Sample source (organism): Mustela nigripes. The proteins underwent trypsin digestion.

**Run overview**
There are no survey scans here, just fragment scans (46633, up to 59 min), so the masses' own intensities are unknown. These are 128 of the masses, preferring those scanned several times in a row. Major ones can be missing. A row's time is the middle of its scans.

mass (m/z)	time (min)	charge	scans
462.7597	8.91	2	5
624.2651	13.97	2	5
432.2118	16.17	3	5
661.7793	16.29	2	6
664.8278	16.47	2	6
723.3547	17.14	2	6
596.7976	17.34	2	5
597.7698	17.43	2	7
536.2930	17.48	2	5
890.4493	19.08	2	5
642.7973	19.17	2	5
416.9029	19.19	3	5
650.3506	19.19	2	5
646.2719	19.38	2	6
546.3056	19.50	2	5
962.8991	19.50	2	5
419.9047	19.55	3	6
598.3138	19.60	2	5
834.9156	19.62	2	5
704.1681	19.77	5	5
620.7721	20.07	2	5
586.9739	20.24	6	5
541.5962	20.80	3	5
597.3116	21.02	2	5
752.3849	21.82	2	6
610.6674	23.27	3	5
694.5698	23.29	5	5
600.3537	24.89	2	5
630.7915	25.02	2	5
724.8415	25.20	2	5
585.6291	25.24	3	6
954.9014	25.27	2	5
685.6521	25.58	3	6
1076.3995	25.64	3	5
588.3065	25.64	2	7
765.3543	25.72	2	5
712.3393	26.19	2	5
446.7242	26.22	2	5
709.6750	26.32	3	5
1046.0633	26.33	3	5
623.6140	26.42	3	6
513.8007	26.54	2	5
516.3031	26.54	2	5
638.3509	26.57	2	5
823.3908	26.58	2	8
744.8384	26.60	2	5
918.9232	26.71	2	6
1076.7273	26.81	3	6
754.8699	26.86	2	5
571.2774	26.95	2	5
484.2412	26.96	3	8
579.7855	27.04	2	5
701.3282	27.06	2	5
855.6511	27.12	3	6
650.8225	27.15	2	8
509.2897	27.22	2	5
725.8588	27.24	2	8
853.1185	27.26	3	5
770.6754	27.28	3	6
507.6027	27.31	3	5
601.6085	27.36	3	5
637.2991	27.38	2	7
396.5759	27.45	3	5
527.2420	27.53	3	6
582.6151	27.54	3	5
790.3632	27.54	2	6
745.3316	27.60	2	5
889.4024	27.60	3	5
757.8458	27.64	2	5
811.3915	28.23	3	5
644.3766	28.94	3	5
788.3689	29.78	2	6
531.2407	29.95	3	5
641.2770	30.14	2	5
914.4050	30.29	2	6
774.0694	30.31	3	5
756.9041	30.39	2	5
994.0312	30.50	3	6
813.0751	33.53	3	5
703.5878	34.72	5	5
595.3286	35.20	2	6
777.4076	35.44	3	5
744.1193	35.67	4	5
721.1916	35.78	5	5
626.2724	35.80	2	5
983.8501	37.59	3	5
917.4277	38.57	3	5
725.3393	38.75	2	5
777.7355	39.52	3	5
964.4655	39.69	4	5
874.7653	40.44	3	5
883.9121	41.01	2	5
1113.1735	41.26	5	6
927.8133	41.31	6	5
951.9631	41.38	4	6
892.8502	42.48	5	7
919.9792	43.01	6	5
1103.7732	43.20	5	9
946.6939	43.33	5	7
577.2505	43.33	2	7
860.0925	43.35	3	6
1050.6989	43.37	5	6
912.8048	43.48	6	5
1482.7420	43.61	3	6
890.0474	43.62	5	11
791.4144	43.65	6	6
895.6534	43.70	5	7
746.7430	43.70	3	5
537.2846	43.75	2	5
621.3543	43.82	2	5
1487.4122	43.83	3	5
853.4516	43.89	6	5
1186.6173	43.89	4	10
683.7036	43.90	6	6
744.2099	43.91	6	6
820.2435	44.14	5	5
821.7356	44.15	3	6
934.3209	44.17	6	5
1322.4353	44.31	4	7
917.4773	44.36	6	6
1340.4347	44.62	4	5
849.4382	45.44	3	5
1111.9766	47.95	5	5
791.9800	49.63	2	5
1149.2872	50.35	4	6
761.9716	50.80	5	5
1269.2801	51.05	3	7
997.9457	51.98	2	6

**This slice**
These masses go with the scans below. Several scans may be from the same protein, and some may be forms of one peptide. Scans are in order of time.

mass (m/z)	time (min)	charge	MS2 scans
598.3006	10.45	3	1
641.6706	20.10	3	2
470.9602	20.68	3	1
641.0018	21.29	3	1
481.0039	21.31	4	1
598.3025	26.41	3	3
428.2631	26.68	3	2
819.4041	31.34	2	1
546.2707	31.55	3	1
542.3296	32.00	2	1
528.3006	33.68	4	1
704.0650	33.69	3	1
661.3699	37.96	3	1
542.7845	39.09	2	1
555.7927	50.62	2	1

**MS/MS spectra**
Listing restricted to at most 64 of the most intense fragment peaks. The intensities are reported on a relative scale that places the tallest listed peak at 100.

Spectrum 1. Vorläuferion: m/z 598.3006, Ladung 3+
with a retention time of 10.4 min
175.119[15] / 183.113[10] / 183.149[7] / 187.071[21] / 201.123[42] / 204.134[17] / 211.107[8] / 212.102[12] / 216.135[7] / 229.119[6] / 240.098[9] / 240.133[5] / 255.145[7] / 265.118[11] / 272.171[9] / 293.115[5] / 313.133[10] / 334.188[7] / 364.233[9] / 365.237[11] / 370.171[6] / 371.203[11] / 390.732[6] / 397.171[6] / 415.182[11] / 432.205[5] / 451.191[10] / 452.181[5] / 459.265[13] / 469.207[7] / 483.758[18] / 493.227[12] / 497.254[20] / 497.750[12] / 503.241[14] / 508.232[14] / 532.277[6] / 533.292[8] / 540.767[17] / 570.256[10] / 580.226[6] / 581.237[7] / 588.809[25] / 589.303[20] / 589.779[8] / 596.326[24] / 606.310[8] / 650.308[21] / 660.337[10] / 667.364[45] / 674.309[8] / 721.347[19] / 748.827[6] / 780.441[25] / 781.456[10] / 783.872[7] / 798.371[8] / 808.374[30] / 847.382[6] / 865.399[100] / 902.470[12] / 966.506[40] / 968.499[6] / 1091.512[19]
Potential peptides: not identified

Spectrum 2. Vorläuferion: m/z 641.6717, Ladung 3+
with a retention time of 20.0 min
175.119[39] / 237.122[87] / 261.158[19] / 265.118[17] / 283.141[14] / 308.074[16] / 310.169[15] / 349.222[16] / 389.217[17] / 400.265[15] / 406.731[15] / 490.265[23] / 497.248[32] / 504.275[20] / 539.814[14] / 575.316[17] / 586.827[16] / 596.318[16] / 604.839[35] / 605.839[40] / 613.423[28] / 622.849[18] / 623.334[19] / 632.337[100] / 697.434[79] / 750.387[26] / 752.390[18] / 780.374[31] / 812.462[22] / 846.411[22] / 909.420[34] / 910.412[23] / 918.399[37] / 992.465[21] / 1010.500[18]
Potential peptides:
1) RNPEPWETVDPTVPRK with an M+2 precursor - 90%
Fragment matches:
ion	m/z
y6 2+	349.222
y3	400.265
y7 2+	406.731
b4	497.248
y6	697.434
b6	780.374
y7	812.462
b7	909.420
b8-H2O	992.465

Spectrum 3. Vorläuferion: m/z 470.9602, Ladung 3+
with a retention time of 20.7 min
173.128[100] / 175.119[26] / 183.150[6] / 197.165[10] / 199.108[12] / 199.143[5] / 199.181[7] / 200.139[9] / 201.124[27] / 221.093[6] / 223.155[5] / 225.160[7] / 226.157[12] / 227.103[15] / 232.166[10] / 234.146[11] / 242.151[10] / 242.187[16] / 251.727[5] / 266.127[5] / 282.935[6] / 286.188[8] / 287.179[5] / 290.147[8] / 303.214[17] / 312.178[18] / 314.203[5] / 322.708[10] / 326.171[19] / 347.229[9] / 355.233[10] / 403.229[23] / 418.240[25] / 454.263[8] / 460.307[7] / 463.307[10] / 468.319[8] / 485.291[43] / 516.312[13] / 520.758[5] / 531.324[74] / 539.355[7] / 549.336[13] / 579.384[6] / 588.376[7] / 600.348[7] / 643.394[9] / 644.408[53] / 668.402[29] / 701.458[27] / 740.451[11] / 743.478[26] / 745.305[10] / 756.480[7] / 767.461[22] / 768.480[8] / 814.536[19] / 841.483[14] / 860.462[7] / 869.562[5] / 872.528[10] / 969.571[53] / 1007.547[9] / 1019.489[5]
Potential peptides:
1) SLLKPEVIIDRK - 99%
Fragment matches:
ion	m/z
a2	173.128
PE-CO internal	199.108
b2	201.124
KP internal	226.157
PE internal	227.103
LK internal	242.187
y2-NH3	286.188
y2	303.214
b3	314.203
y5 2+	322.708
PEV internal	326.171
y3	418.240
KPEV internal	454.263
y8 2+	485.291
y4	531.324
b5	539.355
y9 2+	549.336
y5	644.408
b6	668.402
y6	743.478
b7	767.461
y7	872.528
y8	969.571

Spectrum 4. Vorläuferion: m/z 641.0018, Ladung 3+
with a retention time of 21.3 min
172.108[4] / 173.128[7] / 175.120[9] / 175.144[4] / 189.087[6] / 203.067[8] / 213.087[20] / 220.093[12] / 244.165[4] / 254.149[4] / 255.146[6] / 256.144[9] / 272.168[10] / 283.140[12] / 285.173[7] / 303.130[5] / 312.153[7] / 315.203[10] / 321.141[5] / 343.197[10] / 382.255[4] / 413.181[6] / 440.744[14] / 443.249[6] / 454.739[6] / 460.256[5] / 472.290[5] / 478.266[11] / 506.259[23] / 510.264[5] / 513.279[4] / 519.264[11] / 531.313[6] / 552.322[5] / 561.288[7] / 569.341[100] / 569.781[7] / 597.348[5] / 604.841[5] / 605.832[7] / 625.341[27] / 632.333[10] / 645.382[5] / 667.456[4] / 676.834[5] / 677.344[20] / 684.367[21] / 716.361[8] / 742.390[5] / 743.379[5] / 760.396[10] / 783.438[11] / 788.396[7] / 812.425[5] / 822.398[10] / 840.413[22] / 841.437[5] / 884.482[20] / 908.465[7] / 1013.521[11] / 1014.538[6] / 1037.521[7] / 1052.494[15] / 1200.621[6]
Potential peptides:
1) KRNPEPWETVDPTVPR - 99%
Fragment matches:
ion	m/z
y1	175.120
DP internal	213.087
y2-NH3	255.146
y2	272.168
y5 2+	285.173
VDP internal	312.153
EPW internal	413.181
b7 2+	454.739
y4	472.290
b8-H2O 2+	510.264
b8 2+	519.264
y5-NH3	552.322
y5	569.341
b9 2+	569.781
a5	597.348
b5	625.341
b11 2+	676.834
y6	684.367
b12-H2O 2+	716.361
y7	783.438
y8	884.482
b7	908.465
y9	1013.521
b8	1037.521

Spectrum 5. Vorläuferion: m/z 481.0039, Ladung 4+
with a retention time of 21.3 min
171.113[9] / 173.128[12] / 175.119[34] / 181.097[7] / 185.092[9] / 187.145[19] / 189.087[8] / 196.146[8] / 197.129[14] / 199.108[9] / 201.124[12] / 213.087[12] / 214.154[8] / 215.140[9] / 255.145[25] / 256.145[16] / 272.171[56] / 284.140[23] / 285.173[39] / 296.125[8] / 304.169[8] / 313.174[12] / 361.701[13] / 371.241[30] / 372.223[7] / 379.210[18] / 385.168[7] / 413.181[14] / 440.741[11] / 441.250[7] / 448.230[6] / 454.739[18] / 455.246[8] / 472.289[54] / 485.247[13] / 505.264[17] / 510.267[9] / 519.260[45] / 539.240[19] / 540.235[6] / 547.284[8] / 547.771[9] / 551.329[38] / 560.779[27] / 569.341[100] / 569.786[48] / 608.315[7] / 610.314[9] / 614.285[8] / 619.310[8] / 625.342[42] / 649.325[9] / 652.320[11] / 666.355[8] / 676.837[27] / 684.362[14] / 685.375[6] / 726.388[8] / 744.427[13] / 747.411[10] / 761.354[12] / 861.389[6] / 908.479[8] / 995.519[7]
Same neutral mass as scan 4, in a different charge state and at about the same time. Shared peaks include scan 4's b9 2+, b11 2+, y1, y2, y4, y5, y5 2+ and y6.
Potential peptides:
1) KRNPEPWETVDPTVPR - 99%
Fragment matches:
ion	m/z
PT-CO internal	171.113
TV-CO internal	173.128
y1	175.119
PT-H2O internal	181.097
DP-CO internal	185.092
VP internal	197.129
PT internal	199.108
TV internal	201.124
DP internal	213.087
y2-NH3	255.145
PW-CO internal	256.145
y2	272.171
PW internal	284.140
y5 2+	285.173
b5-H2O 2+	304.169
b5 2+	313.174
b6 2+	361.701
y3	371.241
EPW internal	413.181
b7 2+	454.739
y4	472.289
b8 2+	519.260
y5-H2O	551.329
b9-H2O 2+	560.779
y5	569.341
b9 2+	569.786
b5-NH3	608.315
b10-H2O 2+	610.314
b10 2+	619.310
b5	625.342
y6-H2O	666.355
b11 2+	676.837
y6	684.362
b7	908.479
y9-H2O	995.519

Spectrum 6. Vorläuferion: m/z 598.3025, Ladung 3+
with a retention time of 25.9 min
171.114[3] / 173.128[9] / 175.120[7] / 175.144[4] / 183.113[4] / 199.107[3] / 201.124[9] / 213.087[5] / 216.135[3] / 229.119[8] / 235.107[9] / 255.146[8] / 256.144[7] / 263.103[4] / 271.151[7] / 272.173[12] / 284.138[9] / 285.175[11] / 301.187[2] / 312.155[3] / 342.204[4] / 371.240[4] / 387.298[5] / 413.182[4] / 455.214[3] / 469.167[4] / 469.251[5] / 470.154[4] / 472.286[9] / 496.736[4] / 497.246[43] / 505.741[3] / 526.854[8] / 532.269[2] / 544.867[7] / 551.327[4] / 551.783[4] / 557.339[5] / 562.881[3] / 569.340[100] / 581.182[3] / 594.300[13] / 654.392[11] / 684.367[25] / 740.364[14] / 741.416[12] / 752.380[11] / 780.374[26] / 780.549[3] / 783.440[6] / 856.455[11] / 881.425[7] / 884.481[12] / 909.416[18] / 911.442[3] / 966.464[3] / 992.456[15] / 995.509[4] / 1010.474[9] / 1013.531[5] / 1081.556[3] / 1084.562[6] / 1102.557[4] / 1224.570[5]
Against scan 4, this peptide measures about 128.10 Da lighter. Recurring here: that scan's y2, y4, y5, y5 2+, y6, y7, y8 and y9. Shifted by that mass, divided by the ion's charge: that scan's b5 to 497.246 (b4 here), b7 to 780.374 (b6 here), b8 to 909.416 (b7 here), b8 2+ to 455.214 (b7 2+ here), b9 2+ to 505.741 (b8 2+ here).
Potential peptides:
1) RNPEPWETVDPTVPR - 99%
Fragment matches:
ion	m/z
PT-CO internal	171.114
TV-CO internal	173.128
y1	175.120
TV-H2O internal	183.113
PT internal	199.107
TV internal	201.124
DP internal	213.087
y2-NH3	255.146
PW-CO internal	256.144
b2	271.151
y2	272.173
PW internal	284.138
y5 2+	285.175
VDP internal	312.155
y3	371.240
EPW internal	413.182
b7 2+	455.214
a4	469.251
y4	472.286
b8-H2O 2+	496.736
b4	497.246
b8 2+	505.741
y5-H2O	551.327
y5	569.340
b5	594.300
y6	684.367
a6	752.380
b6	780.374
y7	783.440
a7	881.425
y8	884.481
b7	909.416
b8-H2O	992.456
y9-H2O	995.509
b8	1010.474
y9	1013.531
b10	1224.570

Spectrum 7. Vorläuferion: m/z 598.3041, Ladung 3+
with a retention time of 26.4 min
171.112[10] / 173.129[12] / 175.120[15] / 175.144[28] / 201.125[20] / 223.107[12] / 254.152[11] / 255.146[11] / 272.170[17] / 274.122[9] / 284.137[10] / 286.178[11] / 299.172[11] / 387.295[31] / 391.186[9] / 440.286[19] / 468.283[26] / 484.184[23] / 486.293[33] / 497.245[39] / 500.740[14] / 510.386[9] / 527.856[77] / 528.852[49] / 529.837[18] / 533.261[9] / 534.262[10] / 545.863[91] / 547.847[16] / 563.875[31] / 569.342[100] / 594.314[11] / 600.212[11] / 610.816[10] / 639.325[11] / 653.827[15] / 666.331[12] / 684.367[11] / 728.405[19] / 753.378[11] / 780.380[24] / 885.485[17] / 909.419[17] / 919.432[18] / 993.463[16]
Same precursor as scan 6. Shared peaks include that scan's b4, b6, b7, y1, y2, y5 and y6.
Potential peptides:
1) RNPEPWETVDPTVPR - 99%
Fragment matches:
ion	m/z
y1	175.120
y2-NH3	255.146
y2	272.170
b4	497.245
y5	569.342
y6	684.367
b6	780.380
b7	909.419

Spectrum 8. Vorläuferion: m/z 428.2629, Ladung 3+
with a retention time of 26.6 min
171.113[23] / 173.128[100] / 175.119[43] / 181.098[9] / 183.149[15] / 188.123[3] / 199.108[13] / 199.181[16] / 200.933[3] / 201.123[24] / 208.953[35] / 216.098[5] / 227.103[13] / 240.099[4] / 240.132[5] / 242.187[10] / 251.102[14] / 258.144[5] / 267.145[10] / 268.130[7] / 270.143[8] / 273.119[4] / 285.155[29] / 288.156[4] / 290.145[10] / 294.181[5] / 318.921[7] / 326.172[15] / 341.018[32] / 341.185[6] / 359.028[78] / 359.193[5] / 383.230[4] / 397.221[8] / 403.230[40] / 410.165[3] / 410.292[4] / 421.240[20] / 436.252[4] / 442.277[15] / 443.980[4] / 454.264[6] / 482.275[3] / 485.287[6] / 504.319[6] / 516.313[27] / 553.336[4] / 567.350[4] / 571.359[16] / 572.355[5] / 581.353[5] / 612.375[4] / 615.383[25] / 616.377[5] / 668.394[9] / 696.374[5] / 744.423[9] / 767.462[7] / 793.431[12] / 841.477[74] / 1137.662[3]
Against scan 3, the neutral mass is about 128.09 Da lighter. The peaks in common include that scan's b2, b6 and b7. Shifted by that mass: scan 3's y2 to 175.119 (y1 here), y3 to 290.145 (y2 here), y4 to 403.230 (y3 here), y5 to 516.313 (y4 here), y6 to 615.383 (y5 here).
Potential peptides:
1) SLLKPEVIIDR - 99%
Fragment matches:
ion	m/z
a2	173.128
y1	175.119
PE-CO internal	199.108
b2	201.123
PE internal	227.103
LK internal	242.187
y2-NH3	273.119
y2	290.145
PEV internal	326.172
y3	403.230
y7 2+	421.240
KPEV internal	454.264
y8 2+	485.287
y4	516.313
y5	615.383
b6	668.394
y6	744.423
b7	767.462
y7	841.477

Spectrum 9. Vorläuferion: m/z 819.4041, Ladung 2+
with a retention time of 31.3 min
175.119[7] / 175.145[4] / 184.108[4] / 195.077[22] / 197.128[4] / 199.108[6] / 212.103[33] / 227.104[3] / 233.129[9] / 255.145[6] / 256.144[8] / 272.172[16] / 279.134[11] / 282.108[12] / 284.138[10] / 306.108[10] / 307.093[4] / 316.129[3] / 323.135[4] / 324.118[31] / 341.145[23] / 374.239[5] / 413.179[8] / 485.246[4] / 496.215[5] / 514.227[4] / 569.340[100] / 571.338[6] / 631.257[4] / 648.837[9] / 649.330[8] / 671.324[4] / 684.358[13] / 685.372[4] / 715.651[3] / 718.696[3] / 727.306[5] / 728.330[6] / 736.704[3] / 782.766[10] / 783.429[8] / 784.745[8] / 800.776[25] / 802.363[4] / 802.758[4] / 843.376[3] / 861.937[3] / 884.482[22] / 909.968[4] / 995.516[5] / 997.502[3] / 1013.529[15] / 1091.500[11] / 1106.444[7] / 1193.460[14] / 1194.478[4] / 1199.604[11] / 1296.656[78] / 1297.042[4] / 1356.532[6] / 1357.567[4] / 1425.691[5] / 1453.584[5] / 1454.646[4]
Potential peptides:
1) NPEPWETVDPTVPR with an M+1 precursor - 99%
Fragment matches:
ion	m/z
y1	175.119
a2	184.108
b2-NH3	195.077
VP internal	197.128
PT internal	199.108
b2	212.103
PE internal	227.104
y2-NH3	255.145
PW-CO internal	256.144
y2	272.172
PW internal	284.138
WE internal	316.129
b3-H2O	323.135
b3-NH3	324.118
b3	341.145
EPW internal	413.179
PWET internal	514.227
y5	569.340
y11 2+	648.837
y7	783.429
y8	884.482
y9-H2O	995.516
y9	1013.529
y10	1199.604
y11	1296.656
y12	1425.691

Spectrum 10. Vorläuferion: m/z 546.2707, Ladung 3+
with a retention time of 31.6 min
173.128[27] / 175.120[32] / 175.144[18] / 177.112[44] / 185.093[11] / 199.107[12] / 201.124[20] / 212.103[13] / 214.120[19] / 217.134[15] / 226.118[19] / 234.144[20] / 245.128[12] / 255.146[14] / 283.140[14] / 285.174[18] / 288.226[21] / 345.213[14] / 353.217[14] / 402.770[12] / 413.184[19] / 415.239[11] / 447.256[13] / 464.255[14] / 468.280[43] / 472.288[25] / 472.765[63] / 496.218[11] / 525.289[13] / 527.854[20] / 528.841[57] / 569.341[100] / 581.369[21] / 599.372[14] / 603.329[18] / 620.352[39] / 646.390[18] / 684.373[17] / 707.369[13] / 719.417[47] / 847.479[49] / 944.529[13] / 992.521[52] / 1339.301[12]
Relative to scan 6, this peptide measures about 156.10 Da lighter. The peaks in common include scan 6's y1, y4, y5, y5 2+ and y6.
Potential peptides:
1) NPEPWETVDPTVPR - 90%
Fragment matches:
ion	m/z
y1	175.120
b2	212.103
y2-NH3	255.146
y5 2+	285.174
EPW internal	413.184
y4	472.288
y5	569.341
y6	684.373

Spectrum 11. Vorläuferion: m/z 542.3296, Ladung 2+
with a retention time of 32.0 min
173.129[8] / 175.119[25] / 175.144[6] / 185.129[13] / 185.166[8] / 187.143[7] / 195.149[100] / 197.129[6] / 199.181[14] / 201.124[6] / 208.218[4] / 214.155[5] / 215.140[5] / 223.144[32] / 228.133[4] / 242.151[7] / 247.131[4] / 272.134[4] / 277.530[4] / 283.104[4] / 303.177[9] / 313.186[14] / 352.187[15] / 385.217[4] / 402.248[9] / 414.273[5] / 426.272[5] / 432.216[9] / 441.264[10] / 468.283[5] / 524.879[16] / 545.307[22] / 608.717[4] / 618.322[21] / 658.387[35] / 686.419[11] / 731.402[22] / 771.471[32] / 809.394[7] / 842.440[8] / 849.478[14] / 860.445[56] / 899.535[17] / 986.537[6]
Potential peptides:
1) ALQLLLEQR - 99%
Fragment matches:
ion	m/z
y1	175.119
b2	185.129
y2	303.177
b3	313.186
b4	426.272
y3	432.216
y7-H2O 2+	441.264
y4	545.307
y5	658.387
y6	771.471
y7	899.535

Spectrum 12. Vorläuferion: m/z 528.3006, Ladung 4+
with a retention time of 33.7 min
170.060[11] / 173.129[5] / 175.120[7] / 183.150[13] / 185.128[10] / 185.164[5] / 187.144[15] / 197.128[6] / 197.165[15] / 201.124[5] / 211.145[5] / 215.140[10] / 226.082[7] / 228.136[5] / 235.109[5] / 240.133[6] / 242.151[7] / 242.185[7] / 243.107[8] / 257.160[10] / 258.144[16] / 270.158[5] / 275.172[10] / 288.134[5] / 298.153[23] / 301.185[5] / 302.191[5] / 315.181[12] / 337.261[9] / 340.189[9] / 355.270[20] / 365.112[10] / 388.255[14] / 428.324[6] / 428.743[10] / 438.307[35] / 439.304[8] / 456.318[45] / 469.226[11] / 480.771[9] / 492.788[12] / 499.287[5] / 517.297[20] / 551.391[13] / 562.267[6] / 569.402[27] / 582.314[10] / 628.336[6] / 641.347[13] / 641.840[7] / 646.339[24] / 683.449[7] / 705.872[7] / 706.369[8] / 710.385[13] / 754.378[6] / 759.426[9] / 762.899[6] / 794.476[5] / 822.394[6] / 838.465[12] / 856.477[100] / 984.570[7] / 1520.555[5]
Potential peptides:
1) KLLTINQEWKPIEELQK - 99%
Fragment matches:
ion	m/z
PI-CO internal	183.150
LT-CO internal	187.144
LT-H2O internal	197.128
PI internal	211.145
LT internal	215.140
IN internal	228.136
LQ internal	242.151
b2	242.185
NQ internal	243.107
y2-H2O	257.160
y2-NH3	258.144
y2	275.172
WK internal	315.181
b3-H2O	337.261
PIE internal	340.189
b3	355.270
y3	388.255
a4	428.324
y7 2+	428.743
b4-H2O	438.307
b4	456.318
PIEE internal	469.226
y8 2+	492.788
y4-H2O	499.287
y4	517.297
b5-H2O	551.391
b5	569.402
PIEEL internal	582.314
y5-H2O	628.336
y10-H2O 2+	641.347
y10-NH3 2+	641.840
y5	646.339
b6	683.449
y11-NH3 2+	705.872
y11-NH3 2+ M+1	706.369
y6	759.426
b7-NH3	794.476
y7-H2O	838.465
y7	856.477
y8	984.570

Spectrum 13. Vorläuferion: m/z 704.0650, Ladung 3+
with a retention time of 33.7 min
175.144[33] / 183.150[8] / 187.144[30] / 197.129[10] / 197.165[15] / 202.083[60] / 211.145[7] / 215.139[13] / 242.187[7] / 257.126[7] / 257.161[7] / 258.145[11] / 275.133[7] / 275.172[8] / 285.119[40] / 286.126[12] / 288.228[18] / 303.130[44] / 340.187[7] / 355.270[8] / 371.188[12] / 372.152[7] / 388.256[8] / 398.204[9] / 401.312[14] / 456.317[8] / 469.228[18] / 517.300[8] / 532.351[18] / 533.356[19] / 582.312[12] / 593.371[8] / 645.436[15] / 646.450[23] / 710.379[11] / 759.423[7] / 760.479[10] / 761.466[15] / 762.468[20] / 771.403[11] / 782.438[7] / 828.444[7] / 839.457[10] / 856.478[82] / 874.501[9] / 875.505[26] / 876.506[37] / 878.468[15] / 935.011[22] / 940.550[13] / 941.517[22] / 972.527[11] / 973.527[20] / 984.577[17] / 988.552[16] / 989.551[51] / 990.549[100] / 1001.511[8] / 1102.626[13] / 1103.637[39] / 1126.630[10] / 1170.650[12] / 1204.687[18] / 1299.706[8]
Same neutral mass as scan 12, in a different charge state and at about the same time. The peaks in common include that scan's b3, b4, y2, y3, y4, y6, y7 and y8.
Potential peptides:
1) KLLTINQEWKPIEELQK - 99%
Fragment matches:
ion	m/z
b2	242.187
y2-H2O	257.161
y2-NH3	258.145
y2	275.172
PIE internal	340.187
b3	355.270
NQE internal	372.152
y3	388.256
b4	456.317
PIEE internal	469.228
y4	517.300
PIEEL internal	582.312
y6	759.423
y12 2+	771.403
y7-NH3	839.457
y7	856.478
y14 2+	878.468
y15 2+	935.011
b8	940.550
y8	984.577
b9	1126.630
y9	1170.650
y10	1299.706

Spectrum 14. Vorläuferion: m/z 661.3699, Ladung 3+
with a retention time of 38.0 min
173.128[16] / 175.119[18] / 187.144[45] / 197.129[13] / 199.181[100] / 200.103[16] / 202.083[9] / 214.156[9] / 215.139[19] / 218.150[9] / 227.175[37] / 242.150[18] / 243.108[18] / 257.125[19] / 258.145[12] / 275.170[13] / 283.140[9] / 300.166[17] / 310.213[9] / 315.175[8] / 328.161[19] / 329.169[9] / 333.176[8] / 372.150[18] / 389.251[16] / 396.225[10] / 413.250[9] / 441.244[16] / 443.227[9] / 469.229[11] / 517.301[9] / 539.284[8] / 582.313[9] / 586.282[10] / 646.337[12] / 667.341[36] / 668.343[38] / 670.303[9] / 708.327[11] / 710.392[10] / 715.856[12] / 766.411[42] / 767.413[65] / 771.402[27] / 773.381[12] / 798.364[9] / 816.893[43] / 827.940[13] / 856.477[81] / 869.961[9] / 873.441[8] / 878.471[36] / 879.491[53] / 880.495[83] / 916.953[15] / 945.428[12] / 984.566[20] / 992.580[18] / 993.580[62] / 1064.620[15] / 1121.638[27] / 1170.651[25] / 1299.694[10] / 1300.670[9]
Relative to scan 13, this peptide measures about 128.09 Da lighter. Recurring here: that scan's y2, y4, y7, y8, y9, y10, y12 2+ and y14 2+.
Potential peptides:
1) LLTINQEWKPIEELQK - 99%
Fragment matches:
ion	m/z
a2	199.181
b2	227.175
y2-NH3	258.145
y2	275.170
b3-H2O	310.213
NQE internal	372.150
PIEE internal	469.229
y4	517.301
PIEEL internal	582.313
y5	646.337
y12 2+	771.402
y13 2+	827.940
y7	856.477
y14-NH3 2+	869.961
y14 2+	878.471
y8	984.566
y9	1170.651
y10	1299.694
Likely also present: GAAGALLVYDITR (2+, m/z 660.37): y1 175.119, b3 200.103, b4 257.125, b5 328.161, y3 389.251, b6 441.244, y5 667.341, y6 766.411, y7 879.491, y8 992.580

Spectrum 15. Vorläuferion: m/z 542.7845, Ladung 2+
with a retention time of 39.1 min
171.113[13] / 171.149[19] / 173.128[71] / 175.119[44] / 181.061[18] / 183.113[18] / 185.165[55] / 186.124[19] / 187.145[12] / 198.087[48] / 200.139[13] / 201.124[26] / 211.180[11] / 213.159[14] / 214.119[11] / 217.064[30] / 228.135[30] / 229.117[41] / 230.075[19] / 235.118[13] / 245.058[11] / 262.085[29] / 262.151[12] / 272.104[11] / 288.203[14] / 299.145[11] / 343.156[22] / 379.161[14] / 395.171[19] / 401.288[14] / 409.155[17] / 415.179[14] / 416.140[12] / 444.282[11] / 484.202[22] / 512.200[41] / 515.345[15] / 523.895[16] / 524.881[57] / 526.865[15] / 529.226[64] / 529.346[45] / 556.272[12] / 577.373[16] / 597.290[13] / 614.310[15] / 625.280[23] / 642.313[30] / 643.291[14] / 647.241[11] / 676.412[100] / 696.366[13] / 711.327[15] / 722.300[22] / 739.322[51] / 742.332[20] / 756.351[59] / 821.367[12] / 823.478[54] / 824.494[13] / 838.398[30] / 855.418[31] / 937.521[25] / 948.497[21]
Potential peptides:
1) M(ox)NFFQILR - 99%
Fragment matches:
ion	m/z
y1	175.119
b2-CH4SO	198.087
b2-NH3	245.058
b2	262.085
y2	288.203
y3	401.288
b3	409.155
y4	529.346
y5	676.412
y6	823.478
y7	937.521

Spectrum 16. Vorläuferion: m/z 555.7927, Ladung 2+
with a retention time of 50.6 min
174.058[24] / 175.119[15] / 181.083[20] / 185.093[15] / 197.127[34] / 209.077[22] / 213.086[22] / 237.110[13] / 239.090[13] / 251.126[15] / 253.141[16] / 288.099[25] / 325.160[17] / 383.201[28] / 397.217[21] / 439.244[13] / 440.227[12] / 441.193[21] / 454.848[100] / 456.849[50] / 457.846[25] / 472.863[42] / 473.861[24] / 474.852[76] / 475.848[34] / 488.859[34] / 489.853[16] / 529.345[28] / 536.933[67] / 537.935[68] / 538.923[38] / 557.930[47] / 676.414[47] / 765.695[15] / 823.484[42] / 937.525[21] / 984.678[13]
Against scan 15, the neutral mass is about 26.02 Da heavier. Recurring here: that scan's y1, y4, y5, y6 and y7. Shifted by that mass: that scan's b2 to 288.099.
Potential peptides:
1) (ac)-MNFFQILR - 99%
Fragment matches:
ion	m/z
b1	174.058
y1	175.119
b2	288.099
y4	529.345
y5	676.414
y6	823.484
y7	937.525

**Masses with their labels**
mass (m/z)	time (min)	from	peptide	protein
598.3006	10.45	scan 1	unknown	-
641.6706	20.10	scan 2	RNPEPWETVDPTVPRK with an M+2 precursor	CUNH15orf48
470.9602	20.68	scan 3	SLLKPEVIIDRK	CUNH15orf48
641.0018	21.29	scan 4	KRNPEPWETVDPTVPR	CUNH15orf48
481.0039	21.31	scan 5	KRNPEPWETVDPTVPR	CUNH15orf48
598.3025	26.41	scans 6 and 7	RNPEPWETVDPTVPR	CUNH15orf48
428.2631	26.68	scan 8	SLLKPEVIIDR	CUNH15orf48
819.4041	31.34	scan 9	NPEPWETVDPTVPR with an M+1 precursor	CUNH15orf48
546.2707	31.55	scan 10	NPEPWETVDPTVPR	CUNH15orf48
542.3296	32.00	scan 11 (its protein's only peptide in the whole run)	ALQLLLEQR	CBY2 (rests on one peptide)
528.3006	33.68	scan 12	KLLTINQEWKPIEELQK	CUNH15orf48
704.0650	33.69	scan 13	KLLTINQEWKPIEELQK	CUNH15orf48
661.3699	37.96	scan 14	LLTINQEWKPIEELQK	CUNH15orf48
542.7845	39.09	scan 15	M(ox)NFFQILR	CUNH15orf48
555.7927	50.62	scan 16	(ac)-MNFFQILR	CUNH15orf48

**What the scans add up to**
- Scans 2, 3, 4, 5, 6, 7, 8, 9, 10, 12, 13, 14, 15 and 16: 9 peptides of Normal mucosa of esophagus-specific gene 1 protein (CUNH15orf48, A0A8U0MQW6, Mustela putorius). These scans cover residues 1-8 and 34-77 of its 83 residues.